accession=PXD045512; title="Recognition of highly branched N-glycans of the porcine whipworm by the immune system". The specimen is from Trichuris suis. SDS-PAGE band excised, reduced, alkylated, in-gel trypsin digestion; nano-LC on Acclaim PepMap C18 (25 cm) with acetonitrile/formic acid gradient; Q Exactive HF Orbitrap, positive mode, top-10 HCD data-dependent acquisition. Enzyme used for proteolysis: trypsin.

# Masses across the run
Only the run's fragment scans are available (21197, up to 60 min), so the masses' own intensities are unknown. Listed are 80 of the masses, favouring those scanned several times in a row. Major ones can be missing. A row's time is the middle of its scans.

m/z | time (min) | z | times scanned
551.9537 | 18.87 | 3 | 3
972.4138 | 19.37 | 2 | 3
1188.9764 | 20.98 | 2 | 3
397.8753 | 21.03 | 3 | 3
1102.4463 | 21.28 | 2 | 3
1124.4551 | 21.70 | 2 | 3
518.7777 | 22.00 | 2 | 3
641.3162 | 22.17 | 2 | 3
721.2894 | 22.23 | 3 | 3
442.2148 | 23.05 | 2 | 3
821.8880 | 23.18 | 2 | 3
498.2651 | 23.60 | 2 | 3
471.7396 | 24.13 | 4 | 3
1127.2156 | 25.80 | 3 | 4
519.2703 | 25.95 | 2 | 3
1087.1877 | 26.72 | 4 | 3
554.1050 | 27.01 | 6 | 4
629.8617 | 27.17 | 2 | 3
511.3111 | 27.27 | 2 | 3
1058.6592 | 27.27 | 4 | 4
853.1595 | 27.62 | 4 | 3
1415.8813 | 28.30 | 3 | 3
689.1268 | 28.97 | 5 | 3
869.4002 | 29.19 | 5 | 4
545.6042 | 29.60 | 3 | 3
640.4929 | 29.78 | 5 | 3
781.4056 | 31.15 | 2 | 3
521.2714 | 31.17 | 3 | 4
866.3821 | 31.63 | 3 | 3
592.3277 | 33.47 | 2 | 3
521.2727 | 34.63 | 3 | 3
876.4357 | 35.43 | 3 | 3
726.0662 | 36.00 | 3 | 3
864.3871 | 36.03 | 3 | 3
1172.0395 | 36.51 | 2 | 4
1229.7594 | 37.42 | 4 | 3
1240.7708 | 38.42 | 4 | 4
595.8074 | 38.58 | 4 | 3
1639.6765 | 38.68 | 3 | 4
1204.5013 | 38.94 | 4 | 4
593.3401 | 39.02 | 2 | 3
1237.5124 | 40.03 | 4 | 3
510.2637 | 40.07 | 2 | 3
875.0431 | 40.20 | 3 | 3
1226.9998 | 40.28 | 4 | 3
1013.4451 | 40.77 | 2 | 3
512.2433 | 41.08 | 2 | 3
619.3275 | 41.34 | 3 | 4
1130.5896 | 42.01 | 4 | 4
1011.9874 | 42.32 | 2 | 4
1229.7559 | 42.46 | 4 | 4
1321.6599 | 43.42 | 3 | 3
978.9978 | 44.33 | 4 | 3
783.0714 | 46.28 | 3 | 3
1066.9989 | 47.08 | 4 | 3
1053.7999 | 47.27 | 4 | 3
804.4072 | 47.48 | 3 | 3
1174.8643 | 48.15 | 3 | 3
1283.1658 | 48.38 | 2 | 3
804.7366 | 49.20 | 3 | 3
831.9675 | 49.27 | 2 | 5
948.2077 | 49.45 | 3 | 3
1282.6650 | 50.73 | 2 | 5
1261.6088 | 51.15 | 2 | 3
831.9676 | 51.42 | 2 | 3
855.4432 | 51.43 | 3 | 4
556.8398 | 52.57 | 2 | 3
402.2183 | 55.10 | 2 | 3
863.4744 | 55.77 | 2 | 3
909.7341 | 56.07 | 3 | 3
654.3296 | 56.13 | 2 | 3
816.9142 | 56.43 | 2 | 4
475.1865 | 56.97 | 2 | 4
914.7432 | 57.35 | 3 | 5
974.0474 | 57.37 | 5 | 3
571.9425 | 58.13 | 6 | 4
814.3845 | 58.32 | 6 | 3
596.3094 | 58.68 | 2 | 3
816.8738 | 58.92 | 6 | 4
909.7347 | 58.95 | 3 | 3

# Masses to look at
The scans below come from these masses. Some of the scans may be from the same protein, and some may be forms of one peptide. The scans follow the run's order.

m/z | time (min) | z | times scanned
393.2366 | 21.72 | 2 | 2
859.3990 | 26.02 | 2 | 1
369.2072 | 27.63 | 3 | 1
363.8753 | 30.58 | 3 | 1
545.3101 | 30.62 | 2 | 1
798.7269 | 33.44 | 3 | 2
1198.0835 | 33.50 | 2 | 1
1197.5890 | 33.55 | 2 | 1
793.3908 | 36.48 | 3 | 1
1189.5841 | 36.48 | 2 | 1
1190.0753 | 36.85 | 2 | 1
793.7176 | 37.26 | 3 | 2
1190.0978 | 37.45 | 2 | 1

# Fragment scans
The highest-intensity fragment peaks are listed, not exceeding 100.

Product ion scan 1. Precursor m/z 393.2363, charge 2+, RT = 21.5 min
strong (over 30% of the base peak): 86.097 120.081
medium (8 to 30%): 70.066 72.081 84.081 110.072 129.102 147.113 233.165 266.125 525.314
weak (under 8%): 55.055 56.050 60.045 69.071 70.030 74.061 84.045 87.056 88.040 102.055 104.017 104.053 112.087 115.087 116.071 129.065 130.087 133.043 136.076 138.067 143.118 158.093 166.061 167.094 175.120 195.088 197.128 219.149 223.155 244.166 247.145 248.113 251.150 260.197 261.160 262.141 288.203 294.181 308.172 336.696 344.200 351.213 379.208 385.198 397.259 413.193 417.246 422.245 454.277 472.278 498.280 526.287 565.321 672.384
Marked peaks: y1 +K 147.113, y2 +I 260.197, y3 +H 397.259, y4 +G 454.277, y5 +A 525.314, y6 +F 672.384, y6^2+ 336.696, b2 +IF 261.160, y1-18 129.102, y1-17 130.087, a2 233.165, int(AG) 129.065, int(GH-28) 167.094, int(GH) 195.088, int(HI-28) 223.155, int(HI) 251.150, int(AGH) 266.125, int(GHI) 308.172, int(AGHI) 379.208, int(FAGH) 413.193, immonium K-17 84.081, immonium L/I 86.097, immonium H 110.072, immonium F 120.081
Ranking:
  IFAGHIK, 99%
Source protein: Protein disulfide-isomerase (M513_06612, A0A085N2H7)

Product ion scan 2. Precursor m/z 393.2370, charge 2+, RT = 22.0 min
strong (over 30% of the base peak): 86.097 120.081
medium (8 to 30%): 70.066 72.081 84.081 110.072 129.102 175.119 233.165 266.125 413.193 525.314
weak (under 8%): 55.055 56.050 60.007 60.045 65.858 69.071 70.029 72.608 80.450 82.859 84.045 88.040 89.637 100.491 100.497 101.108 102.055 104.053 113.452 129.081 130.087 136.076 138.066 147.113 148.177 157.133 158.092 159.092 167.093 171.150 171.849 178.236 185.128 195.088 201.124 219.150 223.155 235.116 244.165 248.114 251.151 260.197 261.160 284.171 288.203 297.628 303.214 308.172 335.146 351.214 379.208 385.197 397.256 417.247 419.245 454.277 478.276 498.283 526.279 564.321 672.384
The same precursor as scan 1. The peaks in common include scan 1's b2, y1, y2, y3, y4, y5 and y6.
Marked peaks: y1 +K 147.113, y2 +I 260.197, y3 +H 397.256, y4 +G 454.277, y5 +A 525.314, y6 +F 672.384, b2 +IF 261.160, b5 +AGH 526.279, y1-18 129.102, y1-17 130.087, a2 233.165, a5 498.283, int(GH-28) 167.093, int(GH) 195.088, int(HI-28) 223.155, int(HI) 251.151, int(AGH) 266.125, int(GHI) 308.172, int(AGHI) 379.208, int(FAGH) 413.193, immonium K-17 84.081, immonium L/I 86.097, immonium K 101.108, immonium H 110.072, immonium F 120.081
Ranking:
  IFAGHIK, 99%
Source protein: Protein disulfide-isomerase (M513_06612, A0A085N2H7)

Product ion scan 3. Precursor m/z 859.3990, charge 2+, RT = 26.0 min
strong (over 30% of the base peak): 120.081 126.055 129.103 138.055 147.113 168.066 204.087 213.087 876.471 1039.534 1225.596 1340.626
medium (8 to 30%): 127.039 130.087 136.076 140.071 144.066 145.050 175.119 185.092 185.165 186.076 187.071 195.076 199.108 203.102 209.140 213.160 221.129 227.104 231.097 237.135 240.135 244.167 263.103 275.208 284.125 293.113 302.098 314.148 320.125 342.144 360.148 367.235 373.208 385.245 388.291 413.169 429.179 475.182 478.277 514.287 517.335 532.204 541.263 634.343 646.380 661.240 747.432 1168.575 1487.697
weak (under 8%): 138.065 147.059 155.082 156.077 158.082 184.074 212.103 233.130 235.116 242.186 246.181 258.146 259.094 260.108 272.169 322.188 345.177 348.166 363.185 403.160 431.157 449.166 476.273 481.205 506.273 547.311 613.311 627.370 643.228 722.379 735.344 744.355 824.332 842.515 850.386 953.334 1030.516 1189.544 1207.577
Marked peaks: y1 +K 147.113, y2 +K 275.208, y3 +L 388.291, y4 +E 517.335, y5 +E 646.380, y6 +T 747.432, y7 +Q(deam) 876.471, y8 +Y 1039.534, y9 +E 1168.575, y10 +G 1225.596, y10^2+ 613.311, y11 +D 1340.626, y12 +F 1487.697, y12^2+ 744.355, b2 +ET 231.097, y1-18 129.103, y1-17 130.087, y10-18 1207.577, y12-18^2+ 735.344, b2-18 213.087, b4-18 475.182, b5-18 532.204, b6-18 661.240, a2 203.102, precursor-18^2+ 850.386, int(DGE) 302.098, int(FDG) 320.125, int(FDGE) 449.166, immonium F 120.081, immonium Y 136.076
Ranking:
  ETFDGEYQ(deam)TEELKK, 99%
Source protein: Protein disulfide-isomerase (M513_06612, A0A085N2H7)

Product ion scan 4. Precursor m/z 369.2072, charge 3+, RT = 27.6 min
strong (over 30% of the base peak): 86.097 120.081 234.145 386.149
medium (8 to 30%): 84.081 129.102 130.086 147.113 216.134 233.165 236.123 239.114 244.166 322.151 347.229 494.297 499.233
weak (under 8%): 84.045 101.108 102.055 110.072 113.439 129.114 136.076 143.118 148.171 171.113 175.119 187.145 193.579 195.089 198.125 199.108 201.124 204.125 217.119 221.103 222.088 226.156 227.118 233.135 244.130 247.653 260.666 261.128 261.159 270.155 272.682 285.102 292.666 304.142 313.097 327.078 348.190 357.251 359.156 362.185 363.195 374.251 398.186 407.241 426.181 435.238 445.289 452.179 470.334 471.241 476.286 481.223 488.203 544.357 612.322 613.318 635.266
Marked peaks: y1 +K 147.113, y2 +S 234.145, y3 +I 347.229, y4 +F 494.297, y4^2+ 247.653, b2 +TH 239.114, b3 +M(ox) 386.149, b3^2+ 193.579, b4 +L 499.233, b5 +L 612.322, y1-18 129.102, y1-17 130.086, y2-18 216.134, y2-17 217.119, y4-18 476.286, b2-18 221.103, b3-64 322.151, b4-64 435.238, b4-18 481.223, a4 471.241, int(IS) 201.124, int(LF-28) 233.165, int(M(ox)L) 261.128, int(LF) 261.159, int(HM(ox)) 285.102, int(FIS) 348.190, int(HM(ox)L) 398.186, immonium K-17 84.081, immonium L/I 86.097, immonium K 101.108, immonium H 110.072, immonium F 120.081
Ranking:
  THM(ox)LLFISK, 99%
Source protein: Protein disulfide-isomerase (M513_06612, A0A085N2H7)

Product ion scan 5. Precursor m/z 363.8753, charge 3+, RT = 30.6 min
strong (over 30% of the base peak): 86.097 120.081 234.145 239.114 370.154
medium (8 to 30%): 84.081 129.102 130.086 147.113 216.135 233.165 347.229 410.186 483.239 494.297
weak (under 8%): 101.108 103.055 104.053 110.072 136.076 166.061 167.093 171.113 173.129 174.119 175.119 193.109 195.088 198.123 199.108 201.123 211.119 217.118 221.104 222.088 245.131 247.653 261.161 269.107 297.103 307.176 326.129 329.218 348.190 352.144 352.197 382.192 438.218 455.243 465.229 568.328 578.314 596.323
Relative to scan 4, this peptide measures about 16.00 Da lighter. The peaks in common include that scan's b2, y1, y2, y3, y4 and y4^2+. Moved by the same mass: that scan's b3 to 370.154, b4 to 483.239, b5 to 596.323.
Marked peaks: y1 +K 147.113, y2 +S 234.145, y3 +I 347.229, y3^2+ 174.119, y4 +F 494.297, y4^2+ 247.653, b2 +TH 239.114, b3 +M 370.154, b4 +L 483.239, b5 +L 596.323, y1-18 129.102, y1-17 130.086, y2-18 216.135, y2-17 217.118, y3-18 329.218, b2-18 221.104, b3-18 352.144, b4-18 465.229, b5-18 578.314, a2 211.119, a4 455.243, a5 568.328, int(IS-28) 173.129, int(IS) 201.123, int(LF-28) 233.165, int(ML) 245.131, int(LF) 261.161, int(HM) 269.107, int(FIS) 348.190, int(HML) 382.192, immonium K-17 84.081, immonium L/I 86.097, immonium K 101.108, immonium M 104.053, immonium H 110.072, immonium F 120.081
Ranking:
  THMLLFISK, 99%
Source protein: Protein disulfide-isomerase (M513_06612, A0A085N2H7)

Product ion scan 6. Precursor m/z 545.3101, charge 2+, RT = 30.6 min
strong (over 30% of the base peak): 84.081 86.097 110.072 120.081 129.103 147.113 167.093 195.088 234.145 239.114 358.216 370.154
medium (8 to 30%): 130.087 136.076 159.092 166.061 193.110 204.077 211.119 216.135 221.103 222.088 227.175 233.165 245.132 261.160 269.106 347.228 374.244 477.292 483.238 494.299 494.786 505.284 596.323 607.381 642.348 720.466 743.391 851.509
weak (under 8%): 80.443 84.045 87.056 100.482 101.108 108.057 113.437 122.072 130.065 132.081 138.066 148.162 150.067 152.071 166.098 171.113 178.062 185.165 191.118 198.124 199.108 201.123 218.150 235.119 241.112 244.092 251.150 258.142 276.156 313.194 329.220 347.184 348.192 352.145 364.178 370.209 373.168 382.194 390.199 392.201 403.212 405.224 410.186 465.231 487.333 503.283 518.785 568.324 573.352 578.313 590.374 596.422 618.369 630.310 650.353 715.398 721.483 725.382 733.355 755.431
The same neutral mass as scan 5, in a different charge state and at about the same time. The peaks in common include scan 5's b2, b3, b4, b5, y1, y2, y3 and y4.
Marked peaks: y1 +K 147.113, y2 +S 234.145, y3 +I 347.228, y4 +F 494.299, y5 +L 607.381, y6 +L 720.466, y7 +M 851.509, y8^2+ +H 494.786, b2 +TH 239.114, b3 +M 370.154, b4 +L 483.238, b5 +L 596.323, b6 +F 743.391, y1-18 129.103, y1-17 130.087, y2-18 216.135, y3-18 329.220, b2-18 221.103, b3-18 352.145, b4-18 465.231, b5-18 578.313, b6-18 725.382, a2 211.119, a5 568.324, a6 715.398, int(IS) 201.123, int(LL) 227.175, int(LF-28) 233.165, int(HM-28) 241.112, int(ML) 245.132, int(LF) 261.160, int(HM) 269.106, int(FIS) 348.192, int(MLL) 358.216, int(LLF) 374.244, int(HML) 382.194, int(MLLF) 505.284, immonium K-17 84.081, immonium L/I 86.097, immonium K 101.108, immonium H 110.072, immonium F 120.081
Ranking:
  THMLLFISK, 99%
Source protein: Protein disulfide-isomerase (M513_06612, A0A085N2H7)

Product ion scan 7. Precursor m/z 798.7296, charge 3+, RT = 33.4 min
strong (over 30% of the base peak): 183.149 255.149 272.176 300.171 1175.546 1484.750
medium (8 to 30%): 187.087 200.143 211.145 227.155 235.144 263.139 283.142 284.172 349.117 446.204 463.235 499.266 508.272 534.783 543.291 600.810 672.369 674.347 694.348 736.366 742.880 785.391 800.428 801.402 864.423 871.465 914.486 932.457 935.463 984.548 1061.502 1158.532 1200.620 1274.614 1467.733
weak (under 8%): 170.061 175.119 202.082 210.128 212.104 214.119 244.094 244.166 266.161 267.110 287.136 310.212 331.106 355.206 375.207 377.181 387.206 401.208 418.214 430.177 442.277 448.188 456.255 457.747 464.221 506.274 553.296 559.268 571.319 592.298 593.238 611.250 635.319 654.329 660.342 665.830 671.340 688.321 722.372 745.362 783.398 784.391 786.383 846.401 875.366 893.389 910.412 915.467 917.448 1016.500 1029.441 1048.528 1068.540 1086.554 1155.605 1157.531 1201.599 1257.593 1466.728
Marked peaks: y2 +HK 284.172, y3 +A 355.206, y4 +T 456.255, y5 +S 543.291, y7 +NQ 785.391, y8 +F 932.457, y9 +E 1061.502, y10 +N 1175.546, y11 +V 1274.614, y12^2+ +I 694.348, y13 +P 1484.750, y13^2+ 742.880, b2 +WI 300.171, b3 +Y 463.235, b7 910.412, y2-18 266.161, y5-18^2+ 263.139, y10-18 1157.531, y11-17 1257.593, y13-18 1466.728, y13-17 1467.733, b6-18 745.362, b7-17 893.389, b10-18 1201.599, a2 272.176, int(PIV) 310.212, int(NSM(ox)-18) 331.106, int(NSM(ox)) 349.117, int(YVN) 377.181, int(VNSM(ox)) 448.188, int(PIVNE) 553.296
Ranking:
  WIYVNSM(ox)PIVNEFNQSTAHK, 90%
Source protein: Protein disulfide-isomerase (M513_06612, A0A085N2H7)

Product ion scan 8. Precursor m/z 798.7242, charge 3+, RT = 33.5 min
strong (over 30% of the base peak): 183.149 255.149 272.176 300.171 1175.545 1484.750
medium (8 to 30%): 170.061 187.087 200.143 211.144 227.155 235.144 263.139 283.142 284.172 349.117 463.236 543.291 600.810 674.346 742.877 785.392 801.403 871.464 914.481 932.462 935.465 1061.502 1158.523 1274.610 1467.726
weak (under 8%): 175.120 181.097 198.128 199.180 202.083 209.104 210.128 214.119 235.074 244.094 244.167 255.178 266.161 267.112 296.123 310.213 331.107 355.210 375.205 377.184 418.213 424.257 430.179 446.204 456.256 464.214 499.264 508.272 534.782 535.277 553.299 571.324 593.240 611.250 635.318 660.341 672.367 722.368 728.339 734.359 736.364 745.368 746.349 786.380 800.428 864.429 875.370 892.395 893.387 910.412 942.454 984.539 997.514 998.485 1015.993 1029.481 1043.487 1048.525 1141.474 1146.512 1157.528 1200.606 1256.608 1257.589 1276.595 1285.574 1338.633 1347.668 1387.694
The same precursor as scan 7 and at about the same time. Shared peaks include scan 7's y5, y7, y8, y9, y10, y11, y13 and y13^2+.
Marked peaks: y2 +HK 284.172, y3 +A 355.210, y4 +T 456.256, y5 +S 543.291, y7 +NQ 785.392, y8 +F 932.462, y9 +E 1061.502, y10 +N 1175.545, y11 +V 1274.610, y12 +I 1387.694, y13 +P 1484.750, y13^2+ 742.877, b2 +WI 300.171, b3 +Y 463.236, b7 910.412, y2-18 266.161, y9-18 1043.487, y10-18 1157.528, y10-17 1158.523, y11-18 1256.608, y11-17 1257.589, y13-17 1467.726, y13-17^2+ 734.359, b6-18 745.368, b6-17 746.349, b7-18 892.395, b7-17 893.387, a2 272.176, int(PI-28) 183.149, int(NS) 202.083, int(AH) 209.104, int(PI) 211.144, int(VN) 214.119, int(SM(ox)) 235.074, int(YV-28) 235.144, int(NE) 244.094, int(YV) 263.139, int(PIV) 310.213, int(NSM(ox)-18) 331.107, int(NSM(ox)) 349.117, int(YVN) 377.184, int(PIVN) 424.257, int(YVNS) 464.214, int(PIVNE) 553.299
Ranking:
  WIYVNSM(ox)PIVNEFNQSTAHK, 99%
Source protein: Protein disulfide-isomerase (M513_06612, A0A085N2H7)

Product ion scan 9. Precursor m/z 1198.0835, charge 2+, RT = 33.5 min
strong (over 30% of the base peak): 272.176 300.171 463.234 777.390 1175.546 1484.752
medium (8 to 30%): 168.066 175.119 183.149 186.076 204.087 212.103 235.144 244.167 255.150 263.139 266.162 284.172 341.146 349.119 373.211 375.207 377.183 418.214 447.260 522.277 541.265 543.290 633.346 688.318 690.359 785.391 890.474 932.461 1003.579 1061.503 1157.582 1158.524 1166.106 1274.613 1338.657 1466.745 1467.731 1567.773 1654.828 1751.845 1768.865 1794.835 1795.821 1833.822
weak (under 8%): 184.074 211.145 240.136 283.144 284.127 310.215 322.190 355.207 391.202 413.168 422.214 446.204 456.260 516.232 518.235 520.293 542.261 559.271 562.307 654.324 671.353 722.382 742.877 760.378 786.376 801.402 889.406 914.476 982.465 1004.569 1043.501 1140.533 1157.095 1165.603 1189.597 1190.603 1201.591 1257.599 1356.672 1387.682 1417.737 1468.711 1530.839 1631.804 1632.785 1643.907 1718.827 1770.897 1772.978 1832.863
Marked peaks: y2 +HK 284.172, y3 +A 355.207, y4 +T 456.260, y5 +S 543.290, y6 +Q 671.353, y7 +N 785.391, y8 +F 932.461, y9 +E 1061.503, y10 +N 1175.546, y11 +V 1274.613, y13 +PI 1484.752, y13^2+ 742.877, y15 +SM(ox) 1718.827, y16 +N 1832.863, b2 +WI 300.171, b3 +Y 463.234, b4 +V 562.307, y2-18 266.162, y6-17 654.324, y9-18 1043.501, y10-17 1158.524, y11-17 1257.599, y13-18 1466.745, y13-17 1467.731, y15-64 1654.828, y16-64 1768.865, a2 272.176, int(PI-28) 183.149, int(PI) 211.145, int(YV-28) 235.144, int(YV) 263.139, int(PIV) 310.215, int(NSM(ox)) 349.119, int(YVN) 377.183
Ranking:
  WIYVNSM(ox)PIVNEFNQSTAHK isolated at M+1, 99%
Source protein: Protein disulfide-isomerase (M513_06612, A0A085N2H7)

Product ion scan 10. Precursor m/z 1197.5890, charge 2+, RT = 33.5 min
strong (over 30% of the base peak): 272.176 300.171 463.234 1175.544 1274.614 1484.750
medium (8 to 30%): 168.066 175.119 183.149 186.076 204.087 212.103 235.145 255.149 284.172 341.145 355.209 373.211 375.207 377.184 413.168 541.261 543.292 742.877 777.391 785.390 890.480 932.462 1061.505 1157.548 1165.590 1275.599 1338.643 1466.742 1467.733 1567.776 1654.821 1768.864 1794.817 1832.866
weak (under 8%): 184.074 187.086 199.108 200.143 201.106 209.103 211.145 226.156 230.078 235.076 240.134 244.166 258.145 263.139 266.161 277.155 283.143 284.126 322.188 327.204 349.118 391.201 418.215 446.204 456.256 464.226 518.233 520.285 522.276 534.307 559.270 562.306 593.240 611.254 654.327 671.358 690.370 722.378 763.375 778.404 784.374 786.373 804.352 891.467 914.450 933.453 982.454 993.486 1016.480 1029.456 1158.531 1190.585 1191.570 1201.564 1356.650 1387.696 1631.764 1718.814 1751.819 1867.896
The same neutral mass as scan 7, at another charge and at about the same time. The peaks in common include scan 7's y5, y7, y8, y9, y10, y11, y13 and y13^2+.
Marked peaks: y2 +HK 284.172, y3 +A 355.209, y4 +T 456.256, y5 +S 543.292, y7 +NQ 785.390, y8 +F 932.462, y9 +E 1061.505, y10 +N 1175.544, y11 +V 1274.614, y12 +I 1387.696, y13 +P 1484.750, y13^2+ 742.877, y15 +SM(ox) 1718.814, y16 +N 1832.866, b2 +WI 300.171, b3 +Y 463.234, b4 +V 562.306, b6 +NS 763.375, y2-18 266.161, y6-17 654.327, y8-18 914.450, y13-18 1466.742, y13-17 1467.733, y15-64 1654.821, y16-64 1768.864, a2 272.176, a4 534.307, precursor-64^2+ 1165.590, int(PI-28) 183.149, int(AH) 209.103, int(PI) 211.145, int(SM(ox)) 235.076, int(YV-28) 235.145, int(YV) 263.139, int(IY) 277.155, int(IVN) 327.204, int(NSM(ox)) 349.118, int(YVN) 377.184
Ranking:
  WIYVNSM(ox)PIVNEFNQSTAHK, 90%
Source protein: Protein disulfide-isomerase (M513_06612, A0A085N2H7)

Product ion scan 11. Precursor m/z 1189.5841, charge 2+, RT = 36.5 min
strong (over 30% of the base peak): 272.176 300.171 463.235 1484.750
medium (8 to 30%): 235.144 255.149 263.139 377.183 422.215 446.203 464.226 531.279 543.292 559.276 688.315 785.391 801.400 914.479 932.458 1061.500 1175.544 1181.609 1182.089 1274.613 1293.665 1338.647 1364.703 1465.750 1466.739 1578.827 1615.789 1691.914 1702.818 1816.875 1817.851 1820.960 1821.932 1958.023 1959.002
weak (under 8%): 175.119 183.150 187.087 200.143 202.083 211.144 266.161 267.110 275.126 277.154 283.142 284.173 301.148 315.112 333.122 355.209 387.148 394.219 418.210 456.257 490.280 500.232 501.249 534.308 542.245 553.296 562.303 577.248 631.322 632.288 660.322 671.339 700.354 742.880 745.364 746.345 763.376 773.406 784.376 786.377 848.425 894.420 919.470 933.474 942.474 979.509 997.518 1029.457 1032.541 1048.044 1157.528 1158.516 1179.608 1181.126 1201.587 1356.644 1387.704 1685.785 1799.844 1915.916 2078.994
Against scan 8, the neutral mass is about 16.00 Da lighter. The peaks in common include scan 8's y7, y8, y9, y10, y11, y12, y13 and y13^2+. Shifted by that mass: that scan's b7 to 894.420.
Marked peaks: y2 +HK 284.173, y3 +A 355.209, y4 +T 456.257, y5 +S 543.292, y7 +NQ 785.391, y8 +F 932.458, y9 +E 1061.500, y10 +N 1175.544, y11 +V 1274.613, y12 +I 1387.704, y13 +P 1484.750, y13^2+ 742.880, y14 +M 1615.789, y15 +S 1702.818, y16 +N 1816.875, y17 +V 1915.916, y18 +Y 2078.994, b2 +WI 300.171, b3 +Y 463.235, b4 +V 562.303, b6 +NS 763.376, b7 +M 894.420, y2-18 266.161, y10-18 1157.528, y10-17 1158.516, y13-18 1466.739, y15-17 1685.785, y16-17 1799.844, b6-18 745.364, b6-17 746.345, b15-18 1817.851, a2 272.176, a4 534.308, int(PI-28) 183.150, int(NS) 202.083, int(PI) 211.144, int(YV-28) 235.144, int(YV) 263.139, int(IY) 277.154, int(NSM-18) 315.112, int(NSM) 333.122, int(YVN) 377.183, int(PIVNE) 553.296
Ranking:
  WIYVNSMPIVNEFNQSTAHK, 99%
Source protein: Protein disulfide-isomerase (M513_06612, A0A085N2H7)
Another precursor seems to contribute: NGLHHEILTANFLAQTEALMR (2+, m/z 1190.11): y1 175.119, b4 422.215, y4 490.280, b5 559.276, b6 688.315, b7 801.400, y7 848.425, b8 914.479, y8 919.470, y11 1293.665, y12 1364.703, y13 1465.750, y14 1578.827, y15 1691.914, y16 1820.960, y17 1958.023

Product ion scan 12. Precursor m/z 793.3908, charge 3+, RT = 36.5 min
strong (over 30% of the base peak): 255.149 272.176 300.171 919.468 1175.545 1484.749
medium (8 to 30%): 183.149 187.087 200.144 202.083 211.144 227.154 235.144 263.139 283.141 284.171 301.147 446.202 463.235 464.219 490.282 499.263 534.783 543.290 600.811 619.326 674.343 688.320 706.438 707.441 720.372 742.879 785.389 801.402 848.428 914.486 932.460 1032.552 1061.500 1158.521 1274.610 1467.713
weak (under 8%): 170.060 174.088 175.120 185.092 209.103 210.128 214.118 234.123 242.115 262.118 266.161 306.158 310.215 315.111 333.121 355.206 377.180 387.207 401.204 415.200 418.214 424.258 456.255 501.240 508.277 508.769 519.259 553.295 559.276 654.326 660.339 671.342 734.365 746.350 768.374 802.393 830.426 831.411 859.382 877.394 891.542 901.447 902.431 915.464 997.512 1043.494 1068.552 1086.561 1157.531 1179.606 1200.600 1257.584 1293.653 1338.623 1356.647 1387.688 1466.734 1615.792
The same neutral mass as scan 11, in a different charge state and at about the same time. Shared peaks include scan 11's y8, y9, y10, y11, y12, y13, y13^2+ and y14.
Marked peaks: y2 +HK 284.171, y3 +A 355.206, y4 +T 456.255, y5 +S 543.290, y6 +Q 671.342, y7 +N 785.389, y8 +F 932.460, y9 +E 1061.500, y10 +N 1175.545, y11 +V 1274.610, y12 +I 1387.688, y13 +P 1484.749, y13^2+ 742.879, y14 +M 1615.792, b2 +WI 300.171, b3 +Y 463.235, y2-18 266.161, y5-18^2+ 263.139, y6-17 654.326, y9-18 1043.494, y10-18 1157.531, y10-17 1158.521, y11-17 1257.584, y13-18 1466.734, y13-17 1467.713, y13-17^2+ 734.365, b6-17 746.350, b7-17 877.394, a2 272.176, int(NS-28) 174.088, int(PI-28) 183.149, int(NS) 202.083, int(AH) 209.103, int(PI) 211.144, int(VN) 214.118, int(FN-28) 234.123, int(FN) 262.118, int(NSM-18) 315.111, int(NSM) 333.121, int(YVN) 377.180, int(PIVN) 424.258, int(PIVNE) 553.295
Ranking:
  WIYVNSMPIVNEFNQSTAHK, 99%
Source protein: Protein disulfide-isomerase (M513_06612, A0A085N2H7)
Another precursor seems to contribute: NGLHHEILTANFLAQTEALMR (3+, m/z 793.75): y1 175.120, y2 306.158, y4 490.282, b5 559.276, y5 619.326, b6 688.320, y6 720.372, b7 801.402, y7 848.428, b8 914.486, y8 919.468, y9 1032.552, y11 1293.653

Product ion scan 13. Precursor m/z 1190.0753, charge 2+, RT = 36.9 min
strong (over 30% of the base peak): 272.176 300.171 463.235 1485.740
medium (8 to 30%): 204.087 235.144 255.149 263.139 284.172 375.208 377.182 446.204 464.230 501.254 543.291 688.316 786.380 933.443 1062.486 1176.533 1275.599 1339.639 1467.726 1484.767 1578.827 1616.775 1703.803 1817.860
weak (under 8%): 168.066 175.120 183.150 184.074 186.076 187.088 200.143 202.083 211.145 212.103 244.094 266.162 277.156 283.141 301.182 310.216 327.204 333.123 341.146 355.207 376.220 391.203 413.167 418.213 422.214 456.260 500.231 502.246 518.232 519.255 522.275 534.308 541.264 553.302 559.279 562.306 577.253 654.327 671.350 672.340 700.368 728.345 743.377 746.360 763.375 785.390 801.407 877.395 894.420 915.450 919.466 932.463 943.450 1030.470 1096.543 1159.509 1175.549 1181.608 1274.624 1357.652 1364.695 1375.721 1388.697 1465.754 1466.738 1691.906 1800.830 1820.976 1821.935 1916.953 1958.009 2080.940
Compared with scan 11, this peptide measures about 0.98 Da heavier. Shared peaks include scan 11's b3, b4, b6, b7, y2, y3, y4 and y5. Moved by the same mass: that scan's y7 to 786.380, y8 to 933.443, y9 to 1062.486, y10 to 1176.533, y11 to 1275.599.
Marked peaks: y2 +HK 284.172, y3 +A 355.207, y4 +T 456.260, y5 +S 543.291, y6 +Q 671.350, y7 +N(deam) 786.380, y8 +F 933.443, y9 +E 1062.486, y10 +N 1176.533, y11 +V 1275.599, y12 +I 1388.697, y13 +P 1485.740, y13^2+ 743.377, y14 +M 1616.775, y15 +S 1703.803, y16 +N 1817.860, b2 +WI 300.171, b3 +Y 463.235, b4 +V 562.306, b6 +NS 763.375, b7 +M 894.420, y2-18 266.162, y6-17 654.327, y10-17 1159.509, y13-18 1467.726, y16-17 1800.830, b6-17 746.360, b7-17 877.395, a2 272.176, a4 534.308, int(PI-28) 183.150, int(NS-18) 184.074, int(NS) 202.083, int(PI) 211.145, int(YV-28) 235.144, int(NE) 244.094, int(YV) 263.139, int(IY) 277.156, int(PIV) 310.216, int(IVN) 327.204, int(NSM) 333.123, int(YVN) 377.182, int(PIVNE) 553.302, int(PIVNEF) 700.368
Ranking:
  WIYVNSMPIVNEFN(deam)QSTAHK, 75%
  WIYVNSMPIVNEFNQ(deam)STAHK, 25%
Source protein: Protein disulfide-isomerase (M513_06612, A0A085N2H7)

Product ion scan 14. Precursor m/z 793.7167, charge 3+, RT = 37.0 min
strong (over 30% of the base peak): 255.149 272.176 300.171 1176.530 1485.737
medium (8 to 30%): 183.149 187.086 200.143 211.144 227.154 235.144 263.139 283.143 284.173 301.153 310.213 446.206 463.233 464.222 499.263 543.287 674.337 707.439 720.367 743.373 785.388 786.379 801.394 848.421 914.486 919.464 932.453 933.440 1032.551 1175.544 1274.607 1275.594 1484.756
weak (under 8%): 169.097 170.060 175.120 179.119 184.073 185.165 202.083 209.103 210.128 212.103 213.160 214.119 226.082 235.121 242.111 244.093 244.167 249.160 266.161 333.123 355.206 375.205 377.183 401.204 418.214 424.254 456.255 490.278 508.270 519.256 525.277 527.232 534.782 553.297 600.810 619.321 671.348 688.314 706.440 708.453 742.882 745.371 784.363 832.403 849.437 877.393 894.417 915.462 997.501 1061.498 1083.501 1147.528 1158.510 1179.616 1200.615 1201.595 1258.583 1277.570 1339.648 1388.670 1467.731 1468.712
Against scan 11, this peptide measures about 0.97 Da heavier. Shared peaks include scan 11's b7, y2, y3, y4, y5, y7, y8 and y9. Moved by the same mass, divided by the ion's charge: that scan's y10 to 1176.530, y11 to 1275.594, y12 to 1388.670, y13 to 1485.737, y13^2+ to 743.373.
Marked peaks: y2 +HK 284.173, y3 +A 355.206, y4 +T 456.255, y5 +S 543.287, y6 +Q 671.348, y7 +N 785.388, y8 +F 932.453, y9 +E 1061.498, y10 +N(deam) 1176.530, y11 +V 1275.594, y12 +I 1388.670, y13 +P 1485.737, y13^2+ 743.373, b2 +WI 300.171, b3 +Y 463.233, b7 894.417, y2-18 266.161, y5-18 525.277, y5-18^2+ 263.139, y10-18 1158.510, y11-17 1258.583, y13-18 1467.731, y13-17 1468.712, b6-18 745.371, b7-17 877.393, a2 272.176, int(VNS) 301.153, int(PIV) 310.213, int(NSM) 333.123, int(YVN) 377.183
Ranking:
  WIYVNSMPIVN(deam)EFNQSTAHK, 90%
Source protein: Protein disulfide-isomerase (M513_06612, A0A085N2H7)

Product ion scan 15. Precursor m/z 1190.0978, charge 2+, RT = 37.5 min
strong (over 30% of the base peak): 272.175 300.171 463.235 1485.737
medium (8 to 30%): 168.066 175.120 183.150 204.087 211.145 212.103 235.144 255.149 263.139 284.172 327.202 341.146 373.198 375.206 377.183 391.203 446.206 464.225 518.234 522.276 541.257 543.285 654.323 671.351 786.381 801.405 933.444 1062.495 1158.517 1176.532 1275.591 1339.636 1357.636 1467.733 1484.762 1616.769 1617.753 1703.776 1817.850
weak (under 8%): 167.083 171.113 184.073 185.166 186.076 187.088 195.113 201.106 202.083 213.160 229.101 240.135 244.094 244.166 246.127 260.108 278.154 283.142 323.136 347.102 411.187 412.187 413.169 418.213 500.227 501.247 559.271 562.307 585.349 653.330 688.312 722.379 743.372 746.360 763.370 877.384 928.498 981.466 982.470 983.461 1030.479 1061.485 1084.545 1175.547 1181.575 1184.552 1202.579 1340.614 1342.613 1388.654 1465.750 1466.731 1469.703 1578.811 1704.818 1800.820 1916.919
Same neutral mass as scan 14, in a different charge state and at about the same time. A modification may sit on another residue here, which would move the fragments between the two sites. Recurring here: that scan's y2, y5, y6, y10, y11, y12, y13 and y13^2+.
Marked peaks: y2 +HK 284.172, y5 +STA 543.285, y6 +Q 671.351, y7 +N(deam) 786.381, y8 +F 933.444, y9 +E 1062.495, y10 +N 1176.532, y11 +V 1275.591, y12 +I 1388.654, y13 +P 1485.737, y13^2+ 743.372, y14 +M 1616.769, y15 +S 1703.776, y16 +N 1817.850, y17 +V 1916.919, b2 +WI 300.171, b3 +Y 463.235, b4 +V 562.307, b6 +NS 763.370, y6-18 653.330, y6-17 654.323, y10-18 1158.517, y13-18 1467.733, y16-17 1800.820, b6-17 746.360, b7-17 877.384, a2 272.175, precursor-17^2+ 1181.575, int(PI-28) 183.150, int(NS-18) 184.073, int(IV-28) 185.166, int(MP-28) 201.106, int(NS) 202.083, int(PI) 211.145, int(IV) 213.160, int(MP) 229.101, int(YV-28) 235.144, int(NE) 244.094, int(YV) 263.139, int(IVN) 327.202, int(YVN) 377.183
Ranking:
  WIYVNSMPIVNEFN(deam)QSTAHK, 90%
Source protein: Protein disulfide-isomerase (M513_06612, A0A085N2H7)

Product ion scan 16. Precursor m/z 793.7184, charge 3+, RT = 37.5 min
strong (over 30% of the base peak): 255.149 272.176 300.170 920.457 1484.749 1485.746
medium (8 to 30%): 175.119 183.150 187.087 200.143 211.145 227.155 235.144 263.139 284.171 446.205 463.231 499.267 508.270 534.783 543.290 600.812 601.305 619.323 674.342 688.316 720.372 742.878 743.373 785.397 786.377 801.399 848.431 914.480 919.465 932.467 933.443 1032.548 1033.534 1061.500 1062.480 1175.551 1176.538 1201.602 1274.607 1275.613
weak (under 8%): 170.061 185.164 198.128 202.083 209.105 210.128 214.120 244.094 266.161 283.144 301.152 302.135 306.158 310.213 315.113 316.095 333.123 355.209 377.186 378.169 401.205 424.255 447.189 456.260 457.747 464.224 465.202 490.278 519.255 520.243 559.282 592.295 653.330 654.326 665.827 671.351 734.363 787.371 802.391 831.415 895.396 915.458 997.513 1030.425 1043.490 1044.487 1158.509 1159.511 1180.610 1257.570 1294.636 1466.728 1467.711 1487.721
The same precursor as scan 14. A modification may sit on another residue here, which would move the fragments between the two sites. The peaks in common include scan 14's y2, y3, y4, y5, y6, y7, y8 and y9.
Marked peaks: y2 +HK 284.171, y3 +A 355.209, y4 +T 456.260, y5 +S 543.290, y6 +Q 671.351, y7 +N 785.397, y8 +F 932.467, y9 +E 1061.500, y10 +N 1175.551, y11 +V 1274.607, y13 +PI 1484.749, y13^2+ 742.878, b2 +WI 300.170, b3 +Y 463.231, b7 895.396, y2-18 266.161, y5-18^2+ 263.139, y6-18 653.330, y6-17 654.326, y9-18 1043.490, y9-17 1044.487, y10-17 1158.509, y11-17 1257.570, y13-18 1466.728, y13-17 1467.711, y13-17^2+ 734.363, a2 272.176, int(VN(deam)S) 302.135, int(PIV) 310.213, int(YVN(deam)) 378.169, int(PIVN) 424.255, y13^2+ 13C 743.373, y10-17 13C 1159.511, y11 13C 1275.613, y13 13C 1485.746
Ranking:
  WIYVN(deam)SMPIVNEFNQSTAHK, 70%
  WIYVNSMPIVNEFN(deam)QSTAHK, 10%
Source protein: Protein disulfide-isomerase (M513_06612, A0A085N2H7)

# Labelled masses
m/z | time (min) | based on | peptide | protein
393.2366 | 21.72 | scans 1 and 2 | IFAGHIK | Protein disulfide-isomerase (A0A085N2H7)
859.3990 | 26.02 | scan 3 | ETFDGEYQ(deam)TEELKK | Protein disulfide-isomerase (A0A085N2H7)
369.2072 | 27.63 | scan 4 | THM(ox)LLFISK | Protein disulfide-isomerase (A0A085N2H7)
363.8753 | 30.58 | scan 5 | THMLLFISK | Protein disulfide-isomerase (A0A085N2H7)
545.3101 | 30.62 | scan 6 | THMLLFISK | Protein disulfide-isomerase (A0A085N2H7)
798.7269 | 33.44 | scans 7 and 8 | WIYVNSM(ox)PIVNEFNQSTAHK | Protein disulfide-isomerase (A0A085N2H7)
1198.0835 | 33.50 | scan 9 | WIYVNSM(ox)PIVNEFNQSTAHK isolated at M+1 | Protein disulfide-isomerase (A0A085N2H7)
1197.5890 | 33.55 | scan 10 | WIYVNSM(ox)PIVNEFNQSTAHK | Protein disulfide-isomerase (A0A085N2H7)
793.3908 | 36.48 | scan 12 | WIYVNSMPIVNEFNQSTAHK | Protein disulfide-isomerase (A0A085N2H7)
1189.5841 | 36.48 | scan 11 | WIYVNSMPIVNEFNQSTAHK | Protein disulfide-isomerase (A0A085N2H7)
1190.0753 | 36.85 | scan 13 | WIYVNSMPIVNEFN(deam)QSTAHK (site uncertain) | Protein disulfide-isomerase (A0A085N2H7)
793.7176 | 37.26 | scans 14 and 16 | WIYVNSMPIVN(deam)EFNQSTAHK | Protein disulfide-isomerase (A0A085N2H7)
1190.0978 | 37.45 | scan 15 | WIYVNSMPIVNEFN(deam)QSTAHK | Protein disulfide-isomerase (A0A085N2H7)

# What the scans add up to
- Scans 1, 2, 3, 4, 5, 6, 7, 8, 9, 10, 11, 12, 13, 14, 15 and 16: 4 peptides of Protein disulfide-isomerase (M513_06612, A0A085N2H7). These scans cover residues 210-259 of its 490 residues.